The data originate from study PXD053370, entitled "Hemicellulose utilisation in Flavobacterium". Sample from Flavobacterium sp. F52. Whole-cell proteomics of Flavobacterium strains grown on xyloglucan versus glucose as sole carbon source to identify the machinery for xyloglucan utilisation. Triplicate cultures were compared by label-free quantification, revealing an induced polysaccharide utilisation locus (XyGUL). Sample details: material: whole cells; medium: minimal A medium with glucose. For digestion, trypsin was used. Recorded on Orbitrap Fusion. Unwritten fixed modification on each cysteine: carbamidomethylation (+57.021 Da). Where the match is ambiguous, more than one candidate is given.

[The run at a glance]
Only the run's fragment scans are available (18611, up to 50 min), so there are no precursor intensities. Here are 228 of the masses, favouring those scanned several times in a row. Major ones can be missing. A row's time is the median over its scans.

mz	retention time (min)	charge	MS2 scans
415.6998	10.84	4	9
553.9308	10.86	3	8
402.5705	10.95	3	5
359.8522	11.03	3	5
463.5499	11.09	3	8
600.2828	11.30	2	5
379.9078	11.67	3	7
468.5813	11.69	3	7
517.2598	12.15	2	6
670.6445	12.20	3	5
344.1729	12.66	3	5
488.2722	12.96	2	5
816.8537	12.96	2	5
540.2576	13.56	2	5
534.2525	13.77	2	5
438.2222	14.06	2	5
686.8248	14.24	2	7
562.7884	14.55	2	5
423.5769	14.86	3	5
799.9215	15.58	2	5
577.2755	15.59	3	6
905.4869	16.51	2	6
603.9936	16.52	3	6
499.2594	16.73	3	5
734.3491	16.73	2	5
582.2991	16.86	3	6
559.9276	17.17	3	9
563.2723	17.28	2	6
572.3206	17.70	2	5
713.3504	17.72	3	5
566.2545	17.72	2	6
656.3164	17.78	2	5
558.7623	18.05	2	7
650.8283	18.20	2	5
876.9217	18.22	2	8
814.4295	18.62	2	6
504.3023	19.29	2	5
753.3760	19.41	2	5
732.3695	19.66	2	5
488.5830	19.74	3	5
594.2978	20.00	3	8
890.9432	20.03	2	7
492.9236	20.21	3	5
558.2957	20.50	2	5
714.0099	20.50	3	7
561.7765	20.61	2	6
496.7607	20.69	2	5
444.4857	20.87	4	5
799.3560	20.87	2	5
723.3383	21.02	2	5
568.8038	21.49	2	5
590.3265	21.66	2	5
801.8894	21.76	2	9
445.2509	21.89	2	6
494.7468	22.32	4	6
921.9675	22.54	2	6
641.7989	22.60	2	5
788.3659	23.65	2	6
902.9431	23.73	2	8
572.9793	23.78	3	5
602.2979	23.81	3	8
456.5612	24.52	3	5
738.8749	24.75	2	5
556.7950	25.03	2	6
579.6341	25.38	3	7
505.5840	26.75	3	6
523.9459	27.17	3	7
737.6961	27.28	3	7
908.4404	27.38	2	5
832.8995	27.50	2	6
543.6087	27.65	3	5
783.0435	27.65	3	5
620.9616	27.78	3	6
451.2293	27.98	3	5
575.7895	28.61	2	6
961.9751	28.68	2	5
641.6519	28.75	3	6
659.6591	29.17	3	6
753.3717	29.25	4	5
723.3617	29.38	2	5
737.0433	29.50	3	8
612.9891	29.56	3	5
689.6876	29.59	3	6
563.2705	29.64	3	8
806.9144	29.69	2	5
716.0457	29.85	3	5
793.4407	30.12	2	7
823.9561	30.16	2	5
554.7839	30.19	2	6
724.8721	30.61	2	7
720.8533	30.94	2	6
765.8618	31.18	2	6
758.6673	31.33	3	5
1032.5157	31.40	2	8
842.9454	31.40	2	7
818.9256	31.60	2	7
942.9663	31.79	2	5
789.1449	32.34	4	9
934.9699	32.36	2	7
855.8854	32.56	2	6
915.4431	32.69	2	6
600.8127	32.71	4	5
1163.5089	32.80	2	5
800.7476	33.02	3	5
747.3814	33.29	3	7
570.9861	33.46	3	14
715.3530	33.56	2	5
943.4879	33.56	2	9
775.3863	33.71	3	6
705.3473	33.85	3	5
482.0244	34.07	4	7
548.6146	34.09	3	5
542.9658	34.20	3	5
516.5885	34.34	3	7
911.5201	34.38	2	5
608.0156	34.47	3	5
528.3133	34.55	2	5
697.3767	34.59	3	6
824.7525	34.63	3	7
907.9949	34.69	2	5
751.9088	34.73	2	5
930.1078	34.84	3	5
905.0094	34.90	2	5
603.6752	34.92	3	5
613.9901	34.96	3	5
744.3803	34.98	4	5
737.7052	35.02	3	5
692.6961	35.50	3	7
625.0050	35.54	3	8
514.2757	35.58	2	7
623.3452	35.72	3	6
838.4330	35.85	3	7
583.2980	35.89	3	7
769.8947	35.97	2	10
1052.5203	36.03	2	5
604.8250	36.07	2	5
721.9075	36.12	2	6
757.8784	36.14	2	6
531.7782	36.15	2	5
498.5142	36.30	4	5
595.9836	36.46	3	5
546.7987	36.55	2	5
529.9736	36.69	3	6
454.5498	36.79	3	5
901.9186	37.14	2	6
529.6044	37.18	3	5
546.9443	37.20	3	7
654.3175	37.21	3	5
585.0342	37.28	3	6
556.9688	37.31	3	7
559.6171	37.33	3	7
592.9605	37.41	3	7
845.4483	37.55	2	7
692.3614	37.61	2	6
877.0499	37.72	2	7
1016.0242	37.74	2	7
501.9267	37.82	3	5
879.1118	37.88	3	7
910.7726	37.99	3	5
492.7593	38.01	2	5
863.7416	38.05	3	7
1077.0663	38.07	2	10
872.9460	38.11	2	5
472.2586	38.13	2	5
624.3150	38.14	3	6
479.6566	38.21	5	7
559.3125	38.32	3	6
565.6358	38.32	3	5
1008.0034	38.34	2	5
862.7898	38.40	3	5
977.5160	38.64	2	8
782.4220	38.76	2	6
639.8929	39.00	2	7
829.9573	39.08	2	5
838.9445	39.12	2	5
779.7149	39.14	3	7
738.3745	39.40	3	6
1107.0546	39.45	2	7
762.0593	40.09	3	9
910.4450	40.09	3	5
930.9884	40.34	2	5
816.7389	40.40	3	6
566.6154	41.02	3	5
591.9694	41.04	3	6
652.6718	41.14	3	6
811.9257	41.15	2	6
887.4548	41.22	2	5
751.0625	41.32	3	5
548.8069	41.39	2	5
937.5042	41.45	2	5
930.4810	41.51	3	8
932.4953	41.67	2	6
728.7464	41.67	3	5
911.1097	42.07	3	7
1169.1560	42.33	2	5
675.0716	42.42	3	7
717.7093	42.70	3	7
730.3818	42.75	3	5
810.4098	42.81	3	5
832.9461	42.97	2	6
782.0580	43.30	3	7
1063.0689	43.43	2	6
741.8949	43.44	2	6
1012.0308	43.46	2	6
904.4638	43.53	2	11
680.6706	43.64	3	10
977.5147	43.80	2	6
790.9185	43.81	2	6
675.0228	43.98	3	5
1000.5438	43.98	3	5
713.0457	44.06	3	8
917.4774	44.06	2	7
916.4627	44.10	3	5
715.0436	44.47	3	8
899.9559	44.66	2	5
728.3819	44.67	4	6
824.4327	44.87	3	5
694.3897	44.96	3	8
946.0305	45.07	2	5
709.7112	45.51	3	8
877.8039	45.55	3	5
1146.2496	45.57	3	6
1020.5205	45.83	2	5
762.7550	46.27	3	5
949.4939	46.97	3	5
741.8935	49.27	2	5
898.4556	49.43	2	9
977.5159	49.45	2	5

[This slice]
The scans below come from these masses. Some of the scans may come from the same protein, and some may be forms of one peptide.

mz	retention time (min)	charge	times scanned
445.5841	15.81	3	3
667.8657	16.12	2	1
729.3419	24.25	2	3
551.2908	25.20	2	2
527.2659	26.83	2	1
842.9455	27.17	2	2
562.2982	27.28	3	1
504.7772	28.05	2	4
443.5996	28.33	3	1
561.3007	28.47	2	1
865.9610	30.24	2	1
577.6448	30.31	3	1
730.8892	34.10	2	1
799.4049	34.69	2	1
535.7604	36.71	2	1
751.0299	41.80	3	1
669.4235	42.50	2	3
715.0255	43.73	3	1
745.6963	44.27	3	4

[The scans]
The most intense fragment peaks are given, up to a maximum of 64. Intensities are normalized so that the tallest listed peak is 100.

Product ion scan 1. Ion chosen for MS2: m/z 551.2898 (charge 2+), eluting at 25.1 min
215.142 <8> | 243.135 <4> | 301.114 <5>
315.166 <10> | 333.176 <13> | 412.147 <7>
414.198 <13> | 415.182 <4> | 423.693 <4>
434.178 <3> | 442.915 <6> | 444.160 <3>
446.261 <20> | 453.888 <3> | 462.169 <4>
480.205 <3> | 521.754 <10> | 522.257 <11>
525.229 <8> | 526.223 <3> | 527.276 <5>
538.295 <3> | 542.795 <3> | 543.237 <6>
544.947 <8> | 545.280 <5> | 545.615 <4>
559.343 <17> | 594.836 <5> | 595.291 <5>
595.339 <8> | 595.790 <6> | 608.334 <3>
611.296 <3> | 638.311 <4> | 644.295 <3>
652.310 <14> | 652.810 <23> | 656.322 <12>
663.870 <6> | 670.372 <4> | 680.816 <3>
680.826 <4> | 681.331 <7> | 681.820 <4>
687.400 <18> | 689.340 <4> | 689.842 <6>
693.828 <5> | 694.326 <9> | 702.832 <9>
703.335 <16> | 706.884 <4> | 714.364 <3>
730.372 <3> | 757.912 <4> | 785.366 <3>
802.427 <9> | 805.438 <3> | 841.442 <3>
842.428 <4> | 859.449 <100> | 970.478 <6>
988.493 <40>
Best match: LEGDQLLEGK
How sure: 0.99
Close rivals: none close
Peak labels: y8 = 859.449; y9 = 988.493; y4 = 446.261; y6 = 687.400; y5 = 559.343; y3 = 333.176; internal-GDQL = 414.198; b6 = 656.322; y3-18 = 315.166; y7 = 802.427; a2 = 215.142; b5-18 = 525.229; y9-18 = 970.478; b5 = 543.237; internal-GDQ = 301.114; b2 = 243.135; y6-17 = 670.372; b4 = 415.182; y8-17 = 842.428; b6-18 = 638.311; y8-18 = 841.442

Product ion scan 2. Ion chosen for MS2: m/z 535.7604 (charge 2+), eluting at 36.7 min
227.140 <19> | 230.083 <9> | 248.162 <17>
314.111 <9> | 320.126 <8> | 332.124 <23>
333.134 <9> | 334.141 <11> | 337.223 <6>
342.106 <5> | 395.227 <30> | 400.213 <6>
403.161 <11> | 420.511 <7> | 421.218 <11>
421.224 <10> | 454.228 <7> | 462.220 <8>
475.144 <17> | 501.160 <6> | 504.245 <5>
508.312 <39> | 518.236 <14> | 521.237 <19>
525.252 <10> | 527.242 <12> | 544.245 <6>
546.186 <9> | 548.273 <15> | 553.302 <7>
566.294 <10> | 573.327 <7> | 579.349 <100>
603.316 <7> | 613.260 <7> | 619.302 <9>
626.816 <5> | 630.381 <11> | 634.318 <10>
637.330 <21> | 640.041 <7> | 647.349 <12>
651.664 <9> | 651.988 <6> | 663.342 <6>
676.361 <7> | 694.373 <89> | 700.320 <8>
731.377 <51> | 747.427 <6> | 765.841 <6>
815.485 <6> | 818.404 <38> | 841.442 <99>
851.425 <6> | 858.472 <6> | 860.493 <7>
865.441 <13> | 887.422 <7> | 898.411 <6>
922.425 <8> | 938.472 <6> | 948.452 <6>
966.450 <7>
Best match: DNFDALFTK
How sure: 0.99
Close rivals: none close
Peak labels: y5 = 579.349; y7 = 841.442; y6 = 694.373; y4 = 508.312; y3 = 395.227; b4-17 = 475.144; y2 = 248.162; precursor-17^2 = 527.242; internal-FDA = 334.141; y7^2 = 421.224; b5-17 = 546.186; y6-18 = 676.361

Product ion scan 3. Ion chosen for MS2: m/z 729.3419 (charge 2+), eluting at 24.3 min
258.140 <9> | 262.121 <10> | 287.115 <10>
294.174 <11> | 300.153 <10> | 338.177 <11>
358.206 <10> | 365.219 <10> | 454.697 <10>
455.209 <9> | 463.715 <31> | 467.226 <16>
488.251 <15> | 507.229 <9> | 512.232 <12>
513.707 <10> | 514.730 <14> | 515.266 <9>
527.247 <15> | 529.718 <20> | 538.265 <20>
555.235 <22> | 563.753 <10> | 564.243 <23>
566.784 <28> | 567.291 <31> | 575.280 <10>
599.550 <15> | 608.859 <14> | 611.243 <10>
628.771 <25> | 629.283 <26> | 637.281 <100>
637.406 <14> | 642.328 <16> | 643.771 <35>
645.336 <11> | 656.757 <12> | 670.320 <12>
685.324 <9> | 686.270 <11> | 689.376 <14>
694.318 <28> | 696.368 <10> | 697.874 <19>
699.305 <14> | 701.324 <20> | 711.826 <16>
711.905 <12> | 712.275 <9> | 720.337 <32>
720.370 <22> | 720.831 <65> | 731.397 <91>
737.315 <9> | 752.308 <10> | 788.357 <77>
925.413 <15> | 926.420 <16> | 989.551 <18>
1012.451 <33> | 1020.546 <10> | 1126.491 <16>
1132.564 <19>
Best match: ALFNSHSYAEYR
How sure: 0.99
Close rivals: none close
Peak labels: y10^2 = 637.281; y6 = 788.357; precursor-17^2 = 720.831; y8 = 1012.451; precursor-18^2 = 720.337; y10-17^2 = 628.771; y9-17^2 = 555.235; y4 = 538.265; y5 = 701.324; y7 isotope = 926.420; y3 = 467.226; y9 = 1126.491; y7 = 925.413; b6 = 670.320; y2 = 338.177; y7-17^2 = 454.697; y9^2 = 563.753; b5-18 = 515.266; y11-17^2 = 685.324

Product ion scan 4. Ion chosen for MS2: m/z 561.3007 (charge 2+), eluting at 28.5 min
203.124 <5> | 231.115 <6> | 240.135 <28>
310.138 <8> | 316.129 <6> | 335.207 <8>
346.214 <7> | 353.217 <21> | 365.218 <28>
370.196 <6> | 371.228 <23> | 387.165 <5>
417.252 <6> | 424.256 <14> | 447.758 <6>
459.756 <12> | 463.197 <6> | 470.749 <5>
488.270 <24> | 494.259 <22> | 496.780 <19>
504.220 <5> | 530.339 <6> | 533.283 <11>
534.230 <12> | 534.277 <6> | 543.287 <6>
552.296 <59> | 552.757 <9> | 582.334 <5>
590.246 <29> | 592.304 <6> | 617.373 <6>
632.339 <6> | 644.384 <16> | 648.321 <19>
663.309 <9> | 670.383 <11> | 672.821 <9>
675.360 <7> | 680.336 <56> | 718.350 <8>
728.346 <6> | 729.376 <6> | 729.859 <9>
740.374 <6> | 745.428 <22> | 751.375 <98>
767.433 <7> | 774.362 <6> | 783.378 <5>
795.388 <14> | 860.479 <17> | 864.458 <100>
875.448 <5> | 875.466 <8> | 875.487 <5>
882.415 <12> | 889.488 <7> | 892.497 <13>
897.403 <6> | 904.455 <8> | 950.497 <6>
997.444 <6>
Best match: EKLAWEFAK
How sure: 0.99
Close rivals: none close
Peak labels: y7 = 864.458; y6 = 751.375; precursor-18^2 = 552.296; y5 = 680.336; y3 = 365.218; b2-18 = 240.135; y8-17^2 = 488.270; b3 = 371.228; y4 = 494.259; b3-18 = 353.217; y8^2 = 496.780; b4-18 = 424.256; internal-AWEF = 534.230; y5-17 = 663.309; b7 = 904.455; internal-WE = 316.129; internal-WEF = 463.197; internal-AWE = 387.165

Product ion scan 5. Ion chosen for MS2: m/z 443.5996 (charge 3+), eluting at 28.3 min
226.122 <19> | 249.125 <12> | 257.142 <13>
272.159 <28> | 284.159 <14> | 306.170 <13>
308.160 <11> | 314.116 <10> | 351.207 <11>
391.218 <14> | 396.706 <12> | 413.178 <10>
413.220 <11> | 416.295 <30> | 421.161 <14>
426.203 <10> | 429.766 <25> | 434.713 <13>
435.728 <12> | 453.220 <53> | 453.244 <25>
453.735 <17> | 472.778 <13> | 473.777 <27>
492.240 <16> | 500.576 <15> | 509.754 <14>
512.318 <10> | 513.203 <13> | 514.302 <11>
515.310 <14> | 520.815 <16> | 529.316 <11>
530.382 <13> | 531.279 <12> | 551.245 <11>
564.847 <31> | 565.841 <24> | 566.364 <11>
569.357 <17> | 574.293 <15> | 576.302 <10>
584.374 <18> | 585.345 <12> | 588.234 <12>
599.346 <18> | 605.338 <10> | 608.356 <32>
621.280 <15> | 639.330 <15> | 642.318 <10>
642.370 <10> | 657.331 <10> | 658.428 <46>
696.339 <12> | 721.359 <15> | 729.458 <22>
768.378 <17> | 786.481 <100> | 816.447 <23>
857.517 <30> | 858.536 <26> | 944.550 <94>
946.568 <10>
Best match: LSALSAGAEIIRK
How sure: 0.99
Close rivals: none close
Peak labels: y7 = 786.481; y9 = 944.550; y5 = 658.428; y12^2 = 608.356; y8 = 857.517; y3 = 416.295; b3 = 272.159; y6 = 729.458; y12-18^2 = 599.346; y9^2 = 472.778; y10^2 = 529.316; internal-EIIR = 512.318

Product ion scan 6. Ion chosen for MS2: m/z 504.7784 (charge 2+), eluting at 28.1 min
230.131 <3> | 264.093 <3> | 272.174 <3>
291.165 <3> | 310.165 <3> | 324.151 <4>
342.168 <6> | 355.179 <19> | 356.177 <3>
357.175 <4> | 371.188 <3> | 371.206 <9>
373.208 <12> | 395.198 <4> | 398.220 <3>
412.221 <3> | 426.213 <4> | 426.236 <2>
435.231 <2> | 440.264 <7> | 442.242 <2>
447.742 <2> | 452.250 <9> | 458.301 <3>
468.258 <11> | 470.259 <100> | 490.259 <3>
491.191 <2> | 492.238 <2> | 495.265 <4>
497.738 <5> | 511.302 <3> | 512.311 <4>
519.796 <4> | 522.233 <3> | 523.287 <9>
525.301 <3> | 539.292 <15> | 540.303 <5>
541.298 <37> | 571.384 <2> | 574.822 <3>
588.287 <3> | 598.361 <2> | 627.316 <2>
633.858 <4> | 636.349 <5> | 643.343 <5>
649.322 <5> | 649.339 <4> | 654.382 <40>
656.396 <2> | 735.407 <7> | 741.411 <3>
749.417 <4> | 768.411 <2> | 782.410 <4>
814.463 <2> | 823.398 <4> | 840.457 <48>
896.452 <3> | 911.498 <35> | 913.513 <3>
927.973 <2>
Best match: PAWLAPPEK
How sure: 0.99
Close rivals: none close
Peak labels: y4 = 470.259; y7 = 840.457; y6 = 654.382; y5 = 541.298; y8 = 911.498; b3 = 355.179; b5 = 539.292; y3 = 373.208; b4 = 468.258; y5-18 = 523.287; internal-AWL = 371.206; y4-18 = 452.250; a4 = 440.264; b6 = 636.349; y3-17 = 356.177; y7-17^2 = 412.221; a5 = 511.302; y8-17^2 = 447.742; internal-AWLA = 442.242

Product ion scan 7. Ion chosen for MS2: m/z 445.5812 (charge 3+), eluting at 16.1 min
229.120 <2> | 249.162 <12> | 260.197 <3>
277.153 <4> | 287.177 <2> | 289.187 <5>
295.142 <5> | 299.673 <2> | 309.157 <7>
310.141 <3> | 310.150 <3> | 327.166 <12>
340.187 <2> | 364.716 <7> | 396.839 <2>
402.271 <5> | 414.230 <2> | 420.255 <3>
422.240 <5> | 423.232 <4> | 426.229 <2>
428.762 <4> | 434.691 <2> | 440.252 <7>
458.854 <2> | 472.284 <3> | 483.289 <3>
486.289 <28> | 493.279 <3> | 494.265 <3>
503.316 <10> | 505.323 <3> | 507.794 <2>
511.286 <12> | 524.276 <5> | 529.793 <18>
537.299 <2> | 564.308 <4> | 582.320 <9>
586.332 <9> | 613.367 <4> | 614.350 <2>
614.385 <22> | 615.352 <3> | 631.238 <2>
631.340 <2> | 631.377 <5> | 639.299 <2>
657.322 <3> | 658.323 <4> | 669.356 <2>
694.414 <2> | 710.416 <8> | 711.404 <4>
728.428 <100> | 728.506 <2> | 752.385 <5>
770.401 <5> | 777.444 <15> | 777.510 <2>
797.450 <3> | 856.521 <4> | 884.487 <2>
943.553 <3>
Best match: YLDSKPQTLAAK
How sure: 0.99
Close rivals: none close
Peak labels: y7 = 728.428; y5-17 = 486.289; y10^2 = 529.793; a2 = 249.162; internal-PQTLA = 511.286; internal-PQT = 327.166; y5 = 503.316; internal-PQTLAA = 582.320; y11^2 = 586.332; y7-18 = 710.416; y7^2 = 364.716; internal-PQT-18 = 309.157; y3 = 289.187; y4 = 402.271; y6 = 631.377; y6-18 = 613.367; y8^2 = 428.762; b2 = 277.153; y7-17 = 711.404; y8 = 856.521; y9 = 943.553; y8-17^2 = 420.255; y9^2 = 472.284; y6-17 = 614.350; internal-QTLA = 414.230

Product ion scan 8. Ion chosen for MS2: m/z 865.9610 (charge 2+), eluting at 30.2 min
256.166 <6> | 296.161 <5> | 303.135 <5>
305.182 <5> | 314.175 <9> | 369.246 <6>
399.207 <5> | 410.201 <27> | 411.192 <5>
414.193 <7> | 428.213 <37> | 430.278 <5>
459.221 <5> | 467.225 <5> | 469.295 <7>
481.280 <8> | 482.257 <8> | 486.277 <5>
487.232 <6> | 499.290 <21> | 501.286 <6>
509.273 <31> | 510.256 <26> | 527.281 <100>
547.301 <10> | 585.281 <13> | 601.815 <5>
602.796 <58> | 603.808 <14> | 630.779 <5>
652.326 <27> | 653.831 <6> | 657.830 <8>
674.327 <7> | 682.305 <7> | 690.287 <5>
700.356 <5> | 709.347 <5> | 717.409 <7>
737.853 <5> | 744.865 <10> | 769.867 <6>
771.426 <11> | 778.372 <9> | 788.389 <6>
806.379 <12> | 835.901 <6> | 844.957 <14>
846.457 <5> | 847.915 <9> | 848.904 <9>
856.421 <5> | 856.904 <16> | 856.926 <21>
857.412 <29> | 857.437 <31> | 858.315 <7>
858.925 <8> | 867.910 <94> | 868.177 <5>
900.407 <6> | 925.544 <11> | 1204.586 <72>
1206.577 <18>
Best match: NRYDASVPVVVGEVAR
How sure: 0.60
Close rivals: none close
Peak labels: precursor-17^2 = 857.437; b7 = 806.379; y9 = 925.544; b6-17 = 690.287
Likely interfering peptide: ELANVPNM[Oxidation]EGLELASK/2 at m/z 865.93, with y3 = 305.182; b4 = 428.213; b5 = 527.281; y8 = 846.457; y11 = 1204.586

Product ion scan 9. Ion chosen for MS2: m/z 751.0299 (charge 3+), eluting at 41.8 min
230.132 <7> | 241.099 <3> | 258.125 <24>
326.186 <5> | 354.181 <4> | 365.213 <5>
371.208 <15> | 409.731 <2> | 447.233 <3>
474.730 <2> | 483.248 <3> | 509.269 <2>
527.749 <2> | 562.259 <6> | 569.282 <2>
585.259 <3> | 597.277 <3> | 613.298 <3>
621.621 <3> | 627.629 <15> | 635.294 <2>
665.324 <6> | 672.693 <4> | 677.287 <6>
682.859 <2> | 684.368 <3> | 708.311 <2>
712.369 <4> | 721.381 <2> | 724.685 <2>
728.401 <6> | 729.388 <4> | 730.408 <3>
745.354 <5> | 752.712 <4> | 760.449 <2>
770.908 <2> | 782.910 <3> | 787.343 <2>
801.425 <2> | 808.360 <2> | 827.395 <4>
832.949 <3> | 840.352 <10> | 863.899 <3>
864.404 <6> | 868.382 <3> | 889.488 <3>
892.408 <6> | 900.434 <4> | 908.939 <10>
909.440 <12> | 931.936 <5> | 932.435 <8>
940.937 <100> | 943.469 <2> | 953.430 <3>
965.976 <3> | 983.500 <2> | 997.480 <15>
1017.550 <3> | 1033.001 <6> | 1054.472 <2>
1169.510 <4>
Best match: WALPGPLTM[Oxidation]VDTLYDDHYK
How sure: 0.99
Close rivals: none close
Peak labels: y16^2 = 940.937; b2 = 258.125; b3 = 371.208; y17^2 = 997.480; y16^3 = 627.629; y16-64^2 isotope = 909.440; y16-64^2 = 908.939; y6 = 840.352; y16-17^2 = 932.435; a2 = 230.132; y5 = 677.287; y17^3 = 665.324; y18^2 = 1033.001; y15^2 = 892.408; y4 = 562.259; y16-18^2 = 931.936; precursor-17^3 = 745.354; y9 = 1169.510; internal-PGPLTM[Oxidation] = 613.298; y3 = 447.233; y7 = 953.430; y14^2 = 863.899; y9^2 = 585.259; y8^2 = 527.749; y8 = 1054.472; y11^2 = 708.311; b9 = 983.500

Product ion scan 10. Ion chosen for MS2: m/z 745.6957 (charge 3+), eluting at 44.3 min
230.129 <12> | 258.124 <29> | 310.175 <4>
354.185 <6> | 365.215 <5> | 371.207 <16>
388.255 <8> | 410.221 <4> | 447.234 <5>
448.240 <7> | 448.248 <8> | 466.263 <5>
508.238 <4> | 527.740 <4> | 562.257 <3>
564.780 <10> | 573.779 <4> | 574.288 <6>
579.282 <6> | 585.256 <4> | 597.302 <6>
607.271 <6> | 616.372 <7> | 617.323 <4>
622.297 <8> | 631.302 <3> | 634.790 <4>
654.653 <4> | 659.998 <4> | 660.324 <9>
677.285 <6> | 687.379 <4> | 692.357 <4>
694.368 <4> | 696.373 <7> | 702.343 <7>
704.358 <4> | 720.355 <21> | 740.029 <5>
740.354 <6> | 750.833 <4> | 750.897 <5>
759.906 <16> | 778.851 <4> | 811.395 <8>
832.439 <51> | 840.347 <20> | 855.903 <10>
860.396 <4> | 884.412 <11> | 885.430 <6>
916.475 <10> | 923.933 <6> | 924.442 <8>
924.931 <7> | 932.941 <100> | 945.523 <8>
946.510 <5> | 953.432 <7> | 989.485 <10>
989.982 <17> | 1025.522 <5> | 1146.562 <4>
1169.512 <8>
Compared with scan 9, this peptide measures about 16.00 Da lighter. Shared peaks include that scan's y3, y4, y5, y6, y7, y8^2, y9 and y9^2. Shifted by that mass, divided by the ion's charge: scan 9's y14^2 to 855.903, y15^2 to 884.412, y16^2 to 932.941, y16^3 to 622.297, y17^2 to 989.485.
Best match: WALPGPLTMVDTLYDDHYK
How sure: 0.99
Close rivals: none close
Peak labels: y16^2 = 932.941; b2 = 258.124; y6 = 840.347; y17^2 isotope = 989.982; b3 = 371.207; a2 = 230.129; y15^2 = 884.412; y14^2 = 855.903; y17^2 = 989.485; y16-18^2 isotope = 924.442; y9 = 1169.512; y16^3 = 622.297; y7 = 953.432; y5 = 677.285; internal-PGPLTM = 597.302; y16-18^2 = 923.933; y3 = 447.234; internal-PGPLT = 466.263; internal-LPGP = 365.215; y10^2 = 634.790; y2 = 310.175; y12^2 = 750.833; y8^2 = 527.740; y9^2 = 585.256; y4 = 562.257

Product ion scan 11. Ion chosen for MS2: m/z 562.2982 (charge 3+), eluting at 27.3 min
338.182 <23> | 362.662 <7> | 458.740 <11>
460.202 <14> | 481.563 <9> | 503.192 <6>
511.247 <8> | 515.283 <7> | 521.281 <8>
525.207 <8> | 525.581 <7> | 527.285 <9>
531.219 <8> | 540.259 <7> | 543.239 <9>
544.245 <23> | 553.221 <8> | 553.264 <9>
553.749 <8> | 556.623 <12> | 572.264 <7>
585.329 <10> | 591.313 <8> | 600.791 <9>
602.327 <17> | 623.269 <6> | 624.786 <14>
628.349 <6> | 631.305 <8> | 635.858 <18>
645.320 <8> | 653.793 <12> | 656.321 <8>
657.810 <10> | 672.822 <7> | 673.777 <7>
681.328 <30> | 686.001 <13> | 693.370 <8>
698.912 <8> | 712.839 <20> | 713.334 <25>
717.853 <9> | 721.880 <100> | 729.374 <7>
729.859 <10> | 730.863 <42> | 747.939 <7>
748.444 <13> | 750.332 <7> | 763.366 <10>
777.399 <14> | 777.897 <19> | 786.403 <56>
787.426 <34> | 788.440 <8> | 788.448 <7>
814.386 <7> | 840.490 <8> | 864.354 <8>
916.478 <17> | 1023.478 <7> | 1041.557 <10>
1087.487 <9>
Relative to scan 1, the neutral mass is about 583.31 Da heavier. Recurring here: that scan's b5 and b6. Shifted by that mass: that scan's y3 to 916.478 (y8 here).
Best match: LEGDQLLEGKQDALR
How sure: 0.99
Close rivals: none close
Peak labels: y13^2 = 721.880; y14^2 = 786.403; y7 = 787.426; y14-17^2 = 777.897; y11^2 = 635.858; y8 = 916.478; y5 = 602.327; y14-18^2 = 777.399; precursor-17^3 = 556.623; y8^2 = 458.740; b5 = 543.239; y12^2 = 693.370; b6 = 656.321; y9^2 = 515.283

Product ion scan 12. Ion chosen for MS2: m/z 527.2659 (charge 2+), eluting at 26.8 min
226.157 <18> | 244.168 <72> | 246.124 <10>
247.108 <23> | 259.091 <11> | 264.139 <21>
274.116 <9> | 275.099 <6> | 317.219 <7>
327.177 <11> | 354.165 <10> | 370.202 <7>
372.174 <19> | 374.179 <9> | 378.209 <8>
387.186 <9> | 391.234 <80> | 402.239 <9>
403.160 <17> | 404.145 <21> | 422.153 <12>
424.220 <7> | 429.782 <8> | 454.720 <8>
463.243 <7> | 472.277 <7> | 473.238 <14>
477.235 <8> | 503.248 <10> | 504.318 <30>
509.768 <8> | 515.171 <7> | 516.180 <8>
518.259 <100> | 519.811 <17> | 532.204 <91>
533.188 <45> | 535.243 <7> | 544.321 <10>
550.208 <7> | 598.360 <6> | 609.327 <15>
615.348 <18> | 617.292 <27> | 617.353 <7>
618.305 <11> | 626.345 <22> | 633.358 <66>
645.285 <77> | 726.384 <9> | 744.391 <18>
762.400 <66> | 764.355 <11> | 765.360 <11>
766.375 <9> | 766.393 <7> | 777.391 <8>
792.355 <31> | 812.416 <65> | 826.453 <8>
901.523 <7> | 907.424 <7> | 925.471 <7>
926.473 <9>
Best match: QYEEIFPK
How sure: 0.99
Close rivals: none close
Peak labels: precursor-18^2 = 518.259; b4-18 = 532.204; y3 = 391.234; b5-18 = 645.285; y2 = 244.168; y5 = 633.358; y6 = 762.400; b4-17 = 533.188; b6-18 = 792.355; y4 = 504.318; a2 = 264.139; b3-17 = 404.145; internal-EEI = 372.174; y5-18 = 615.348; y2-18 = 226.157; y6-18 = 744.391; b3-18 = 403.160; internal-YEE = 422.153; internal-EE = 259.091; internal-EEI-18 = 354.165; b2-18 = 274.116; y7-17^2 = 454.720; y7^2 = 463.243; b4 = 550.208; internal-YEEI = 535.243; b7 = 907.424; y7 = 925.471; b2-17 = 275.099

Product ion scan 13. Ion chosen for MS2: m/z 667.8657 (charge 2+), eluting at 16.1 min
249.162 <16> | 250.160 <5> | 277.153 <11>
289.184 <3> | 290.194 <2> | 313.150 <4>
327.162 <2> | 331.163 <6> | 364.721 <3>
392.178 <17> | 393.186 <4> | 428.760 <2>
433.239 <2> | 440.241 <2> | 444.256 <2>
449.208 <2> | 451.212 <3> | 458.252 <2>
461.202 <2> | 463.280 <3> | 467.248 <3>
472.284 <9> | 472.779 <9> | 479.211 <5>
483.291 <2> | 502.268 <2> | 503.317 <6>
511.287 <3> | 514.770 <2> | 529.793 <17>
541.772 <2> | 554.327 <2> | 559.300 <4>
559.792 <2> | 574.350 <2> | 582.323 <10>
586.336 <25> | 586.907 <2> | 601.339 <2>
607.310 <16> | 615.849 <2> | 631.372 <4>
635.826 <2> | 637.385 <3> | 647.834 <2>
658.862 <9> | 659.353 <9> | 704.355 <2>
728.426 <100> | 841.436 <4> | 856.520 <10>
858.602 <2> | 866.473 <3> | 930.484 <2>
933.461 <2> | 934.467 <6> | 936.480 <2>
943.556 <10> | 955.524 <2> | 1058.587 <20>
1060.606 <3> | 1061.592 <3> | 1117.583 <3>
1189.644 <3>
The same neutral mass as scan 7, in a different charge state and at about the same time. Recurring here: scan 7's y7, y7^2, y8, y8^2, y9, y9^2, y10^2 and y11^2.
Best match: YLDSKPQTLAAK
How sure: 0.99
Close rivals: none close
Peak labels: y7 = 728.426; y11^2 = 586.336; y10 = 1058.587; y10^2 = 529.793; b3 = 392.178; a2 = 249.162; b5 = 607.310; b2 = 277.153; internal-PQTLAA = 582.323; y8 = 856.520; y9 = 943.556; y9^2 = 472.284; precursor-17^2 = 659.353; precursor-18^2 = 658.862; y5 = 503.317; b4 = 479.211; b10^2 = 559.300; y6 = 631.372; y7^2 = 364.721; y3 = 289.184; internal-PQTLA = 511.287; b10 = 1117.583; y9-18^2 = 463.280; b4-18 = 461.202; b9-18^2 = 514.770; y8^2 = 428.760; b6 = 704.355; b8 = 933.461

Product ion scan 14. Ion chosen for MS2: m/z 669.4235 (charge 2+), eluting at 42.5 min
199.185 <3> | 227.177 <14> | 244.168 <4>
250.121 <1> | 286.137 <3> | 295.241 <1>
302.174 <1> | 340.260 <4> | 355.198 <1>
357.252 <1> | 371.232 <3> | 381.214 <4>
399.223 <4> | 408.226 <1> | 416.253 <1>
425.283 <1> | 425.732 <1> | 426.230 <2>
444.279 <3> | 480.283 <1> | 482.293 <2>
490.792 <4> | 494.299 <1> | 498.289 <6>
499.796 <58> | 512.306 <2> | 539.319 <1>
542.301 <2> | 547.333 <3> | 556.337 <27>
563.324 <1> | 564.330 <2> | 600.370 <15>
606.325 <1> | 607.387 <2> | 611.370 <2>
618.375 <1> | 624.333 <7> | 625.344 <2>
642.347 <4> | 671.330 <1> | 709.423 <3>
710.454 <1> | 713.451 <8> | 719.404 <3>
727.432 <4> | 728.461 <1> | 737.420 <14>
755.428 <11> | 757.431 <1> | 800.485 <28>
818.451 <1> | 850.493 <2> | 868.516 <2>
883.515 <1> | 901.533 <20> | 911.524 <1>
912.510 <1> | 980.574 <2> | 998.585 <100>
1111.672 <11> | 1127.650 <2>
Best match: LLLPTSIVGSLPK
How sure: 0.99
Close rivals: none close
Peak labels: y10 = 998.585; y10^2 = 499.796; y8 = 800.485; y11^2 = 556.337; y9 = 901.533; y6 = 600.370; b2 = 227.177; y11 = 1111.672; y7 = 713.451; internal-PTSIV = 498.289; b3 = 340.260; y10-18^2 = 490.792; internal-LPTS = 399.223; y2 = 244.168; y4 = 444.279; y11-18^2 = 547.333; internal-PTS = 286.137; y10-18 = 980.574; b6-18 = 607.387; internal-GSLP = 355.198; y3 = 357.252; y9-18 = 883.515

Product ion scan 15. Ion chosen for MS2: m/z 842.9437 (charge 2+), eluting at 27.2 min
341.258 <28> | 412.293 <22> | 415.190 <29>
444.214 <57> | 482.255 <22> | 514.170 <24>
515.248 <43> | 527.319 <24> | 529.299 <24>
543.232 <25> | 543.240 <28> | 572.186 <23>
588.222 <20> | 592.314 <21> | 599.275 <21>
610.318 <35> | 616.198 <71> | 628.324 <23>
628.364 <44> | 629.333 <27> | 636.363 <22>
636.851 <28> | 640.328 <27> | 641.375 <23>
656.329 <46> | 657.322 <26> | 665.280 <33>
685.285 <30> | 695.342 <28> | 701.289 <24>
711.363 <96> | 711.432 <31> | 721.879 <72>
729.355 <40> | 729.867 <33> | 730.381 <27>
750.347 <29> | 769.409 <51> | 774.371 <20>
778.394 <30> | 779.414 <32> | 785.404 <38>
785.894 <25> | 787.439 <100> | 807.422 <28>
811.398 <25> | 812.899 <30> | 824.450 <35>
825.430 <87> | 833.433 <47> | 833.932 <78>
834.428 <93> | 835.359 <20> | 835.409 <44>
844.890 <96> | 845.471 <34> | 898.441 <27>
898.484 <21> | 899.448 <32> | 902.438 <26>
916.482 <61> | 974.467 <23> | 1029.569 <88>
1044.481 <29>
Same neutral mass as scan 11, at another charge and at about the same time. Shared peaks include scan 11's b5, b6, y7, y8 and y13^2.
Best match: LEGDQLLEGKQDALR
How sure: 0.90
Close rivals: none close
Peak labels: y7 = 787.439; precursor-17^2 = 834.428; y9 = 1029.569; precursor-18^2 = 833.932; y13^2 = 721.879; y8 = 916.482; b7 = 769.409; b6 = 656.329; a5 = 515.248; y8-17 = 899.448; b5 = 543.240; b8 = 898.441; y8-18 = 898.484

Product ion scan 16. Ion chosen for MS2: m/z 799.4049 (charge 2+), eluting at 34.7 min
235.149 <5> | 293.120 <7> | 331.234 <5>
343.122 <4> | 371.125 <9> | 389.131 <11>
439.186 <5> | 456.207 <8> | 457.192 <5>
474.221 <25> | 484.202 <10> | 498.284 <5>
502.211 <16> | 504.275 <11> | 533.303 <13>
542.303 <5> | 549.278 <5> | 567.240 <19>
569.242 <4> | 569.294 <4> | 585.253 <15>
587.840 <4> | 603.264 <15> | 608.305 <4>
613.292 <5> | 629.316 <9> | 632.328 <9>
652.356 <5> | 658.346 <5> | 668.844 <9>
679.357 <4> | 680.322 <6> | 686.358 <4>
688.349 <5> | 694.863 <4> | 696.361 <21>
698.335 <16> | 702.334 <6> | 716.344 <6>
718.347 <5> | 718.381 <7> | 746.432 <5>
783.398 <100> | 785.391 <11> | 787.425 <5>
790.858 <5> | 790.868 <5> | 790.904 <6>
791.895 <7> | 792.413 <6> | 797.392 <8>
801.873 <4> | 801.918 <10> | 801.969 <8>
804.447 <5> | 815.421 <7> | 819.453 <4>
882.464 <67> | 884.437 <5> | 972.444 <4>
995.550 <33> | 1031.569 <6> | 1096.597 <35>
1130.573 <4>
Best match: EGSDITLVSYGSTLR
How sure: 0.99
Close rivals: none close
Peak labels: y7 = 783.398; y8 = 882.464; y10 = 1096.597; y9 = 995.550; a5 = 474.221; y6 = 696.361; b5 = 502.211; b7-18 = 698.335; b6-18 = 585.253; b6 = 603.264; y5 = 533.303; b4 = 389.131; b5-18 = 484.202; b4-18 = 371.125; b8-18 = 797.392; b8 = 815.421; precursor-17^2 = 790.904; b7 = 716.344; y9^2 = 498.284; a7 = 688.349; b9-18 = 884.437

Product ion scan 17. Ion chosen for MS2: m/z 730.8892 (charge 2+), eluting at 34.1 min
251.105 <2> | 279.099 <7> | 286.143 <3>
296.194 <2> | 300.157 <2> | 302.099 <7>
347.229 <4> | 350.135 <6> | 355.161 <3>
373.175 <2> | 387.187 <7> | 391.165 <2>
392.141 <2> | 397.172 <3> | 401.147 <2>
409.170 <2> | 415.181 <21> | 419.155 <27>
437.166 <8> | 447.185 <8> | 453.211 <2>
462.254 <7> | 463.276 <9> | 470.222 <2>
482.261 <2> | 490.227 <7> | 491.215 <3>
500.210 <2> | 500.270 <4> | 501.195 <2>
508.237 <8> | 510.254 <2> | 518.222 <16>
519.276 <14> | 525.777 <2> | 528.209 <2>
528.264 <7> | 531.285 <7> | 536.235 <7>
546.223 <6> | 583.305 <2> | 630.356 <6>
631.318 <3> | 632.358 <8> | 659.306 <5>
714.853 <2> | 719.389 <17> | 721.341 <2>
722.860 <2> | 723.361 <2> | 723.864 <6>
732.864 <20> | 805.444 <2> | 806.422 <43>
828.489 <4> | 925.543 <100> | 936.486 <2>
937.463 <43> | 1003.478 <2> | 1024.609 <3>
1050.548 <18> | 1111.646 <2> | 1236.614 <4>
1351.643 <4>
Best match: YDASVPVVVGEVAR
How sure: 0.99
Close rivals: none close
Peak labels: y9 = 925.543; b4-18 = 419.155; b5-18 = 518.222; y9^2 = 463.276; a5 = 508.237; b4 = 437.166; b2 = 279.099; y5 = 531.285; b5 = 536.235; b3 = 350.135; y6 = 630.356; y8 = 828.489; y10 = 1024.609; y11 = 1111.646; a4 = 409.170; internal-EVA = 300.157; internal-VPV = 296.194; a2 = 251.105

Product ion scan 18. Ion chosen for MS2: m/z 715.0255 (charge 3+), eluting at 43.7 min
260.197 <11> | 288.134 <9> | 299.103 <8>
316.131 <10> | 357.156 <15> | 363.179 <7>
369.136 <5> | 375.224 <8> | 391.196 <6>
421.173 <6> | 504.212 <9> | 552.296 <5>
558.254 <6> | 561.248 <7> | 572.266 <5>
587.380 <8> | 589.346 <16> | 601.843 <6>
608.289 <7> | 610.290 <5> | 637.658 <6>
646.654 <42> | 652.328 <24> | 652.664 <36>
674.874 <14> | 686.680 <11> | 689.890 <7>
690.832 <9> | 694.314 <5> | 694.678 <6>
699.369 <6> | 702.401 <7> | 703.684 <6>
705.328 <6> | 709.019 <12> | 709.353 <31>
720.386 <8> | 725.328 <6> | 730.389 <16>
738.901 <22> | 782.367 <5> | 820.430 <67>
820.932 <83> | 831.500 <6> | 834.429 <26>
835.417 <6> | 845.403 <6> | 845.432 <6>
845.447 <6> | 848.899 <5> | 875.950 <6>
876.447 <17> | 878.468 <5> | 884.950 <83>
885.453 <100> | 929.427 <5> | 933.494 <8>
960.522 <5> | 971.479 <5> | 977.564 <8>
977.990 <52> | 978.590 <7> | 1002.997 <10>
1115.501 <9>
Best match: STWEYQEEIFKDIVDLK
How sure: 0.99
Close rivals: none close
Peak labels: y14^2 isotope = 885.453; y13^2 isotope = 820.932; y14^2 = 884.950; y13^2 = 820.430; y15^2 = 977.990; y15^3 isotope = 652.664; precursor-17^3 = 709.353; y15^3 = 652.328; y12^2 = 738.901; y14-17^2 = 876.447; y12-17^2 = 730.389; b3-18 = 357.156; y11^2 = 674.874; precursor-18^3 = 709.019; y2 = 260.197; internal-WE = 316.131; b4 = 504.212; internal-TW = 288.134; y3 = 375.224; y5 = 587.380; y8 = 977.564; y6 = 702.401; y14-18^2 = 875.950; internal-FKD = 391.196; internal-EYQ = 421.173; y10-17^2 = 601.843

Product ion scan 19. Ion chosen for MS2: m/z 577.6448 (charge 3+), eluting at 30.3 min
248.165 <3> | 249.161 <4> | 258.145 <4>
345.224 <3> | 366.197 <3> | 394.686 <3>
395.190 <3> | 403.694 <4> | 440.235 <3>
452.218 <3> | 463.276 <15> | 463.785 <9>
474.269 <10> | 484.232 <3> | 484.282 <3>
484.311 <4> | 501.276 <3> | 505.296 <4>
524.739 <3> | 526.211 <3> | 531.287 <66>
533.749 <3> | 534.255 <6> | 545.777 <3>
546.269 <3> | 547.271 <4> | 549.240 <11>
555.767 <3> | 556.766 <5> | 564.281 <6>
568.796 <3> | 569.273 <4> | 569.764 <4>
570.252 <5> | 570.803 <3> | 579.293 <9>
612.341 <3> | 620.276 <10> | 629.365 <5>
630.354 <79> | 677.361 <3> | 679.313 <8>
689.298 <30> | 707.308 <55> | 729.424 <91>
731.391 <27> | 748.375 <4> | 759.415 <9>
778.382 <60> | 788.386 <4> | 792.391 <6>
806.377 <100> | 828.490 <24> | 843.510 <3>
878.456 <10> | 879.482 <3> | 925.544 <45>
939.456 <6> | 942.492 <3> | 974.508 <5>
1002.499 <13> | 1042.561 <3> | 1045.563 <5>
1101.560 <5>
Relative to scan 17, this peptide measures about 270.15 Da heavier. The peaks in common include scan 17's y5, y6, y8, y9 and y9^2. Moved by the same mass: that scan's b2 to 549.240 (b4 here), b3 to 620.276 (b5 here), b4 to 707.308 (b6 here), b5 to 806.377 (b7 here).
Best match: NRYDASVPVVVGEVAR
How sure: 0.99
Close rivals: none close
Peak labels: b7 = 806.377; y7 = 729.424; y6 = 630.354; y5 = 531.287; a7 = 778.382; b6 = 707.308; y9 = 925.544; b6-18 = 689.298; y8 = 828.490; y9^2 = 463.276; b9 = 1002.499; b4 = 549.240; y4 = 474.269; b5 = 620.276; a6 = 679.313; b10 = 1101.560; a9 = 974.508; internal-ASV = 258.145; b7^2 = 403.694; y6-18 = 612.341; b8^2 = 452.218; y3 = 345.224; b7-18^2 = 394.686

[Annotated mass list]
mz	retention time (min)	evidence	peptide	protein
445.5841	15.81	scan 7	YLDSKPQTLAAK	3-methyl-2-oxobutanoate dehydrogenase (2-methylpropanoyl-transferring) (A0ABY0M5D7)
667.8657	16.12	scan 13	YLDSKPQTLAAK	3-methyl-2-oxobutanoate dehydrogenase (2-methylpropanoyl-transferring) (A0ABY0M5D7)
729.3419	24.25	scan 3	ALFNSHSYAEYR	Thioredoxin (A0AAC9CZI5)
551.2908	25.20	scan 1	LEGDQLLEGK	5-methyltetrahydropteroyltriglutamate--homocysteine methyltransferase (A0ABY0LU14)
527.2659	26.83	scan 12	QYEEIFPK	5-methyltetrahydropteroyltriglutamate--homocysteine methyltransferase (A0ABY0LU14)
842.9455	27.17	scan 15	LEGDQLLEGKQDALR	5-methyltetrahydropteroyltriglutamate--homocysteine methyltransferase (A0ABY0LU14)
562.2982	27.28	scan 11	LEGDQLLEGKQDALR	5-methyltetrahydropteroyltriglutamate--homocysteine methyltransferase (A0ABY0LU14)
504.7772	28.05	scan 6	PAWLAPPEK	5-methyltetrahydropteroyltriglutamate--homocysteine methyltransferase (A0ABY0LU14)
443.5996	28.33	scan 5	LSALSAGAEIIRK	5-methyltetrahydropteroyltriglutamate--homocysteine methyltransferase (A0ABY0LU14)
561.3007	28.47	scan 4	EKLAWEFAK	5-methyltetrahydropteroyltriglutamate--homocysteine methyltransferase (A0ABY0LU14)
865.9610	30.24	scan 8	NRYDASVPVVVGEVAR (uncertain)	5-methyltetrahydropteroyltriglutamate--homocysteine methyltransferase (A0ABY0LU14), if the peptide is right
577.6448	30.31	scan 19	NRYDASVPVVVGEVAR	5-methyltetrahydropteroyltriglutamate--homocysteine methyltransferase (A0ABY0LU14)
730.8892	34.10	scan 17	YDASVPVVVGEVAR	5-methyltetrahydropteroyltriglutamate--homocysteine methyltransferase (A0ABY0LU14)
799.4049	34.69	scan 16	EGSDITLVSYGSTLR	3-methyl-2-oxobutanoate dehydrogenase (2-methylpropanoyl-transferring) (A0ABY0M5D7)
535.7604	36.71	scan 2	DNFDALFTK	a variant or close relative of 3-methyl-2-oxobutanoate dehydrogenase (2-methylpropanoyl-transferring) (A0ABY0M5D7)
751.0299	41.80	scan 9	WALPGPLTM[Oxidation]VDTLYDDHYK	5-methyltetrahydropteroyltriglutamate--homocysteine methyltransferase (A0ABY0LU14)
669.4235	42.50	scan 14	LLLPTSIVGSLPK	5-methyltetrahydropteroyltriglutamate--homocysteine methyltransferase (A0ABY0LU14)
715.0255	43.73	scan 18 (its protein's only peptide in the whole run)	STWEYQEEIFKDIVDLK	lipB (rests on one peptide)
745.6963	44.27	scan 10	WALPGPLTMVDTLYDDHYK	5-methyltetrahydropteroyltriglutamate--homocysteine methyltransferase (A0ABY0LU14)

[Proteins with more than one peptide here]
- Scans 1, 4, 5, 6, 9, 10, 11, 12, 14, 15, 17 and 19: 10 peptides of 5-methyltetrahydropteroyltriglutamate--homocysteine methyltransferase (SAMN02927916_2785, A0ABY0LU14, Flavobacterium anhuiense). These scans cover residues 4-25, 32-46, 93-108, 130-148, 151-159, 235-242 and 327-339 of its 357 residues. Scan 8 may belong here too.
- Scans 2, 7, 13 and 16: 3 peptides of 3-methyl-2-oxobutanoate dehydrogenase (2-methylpropanoyl-transferring) (SAMN02927916_0123, A0ABY0M5D7, Flavobacterium anhuiense) or of its close relatives.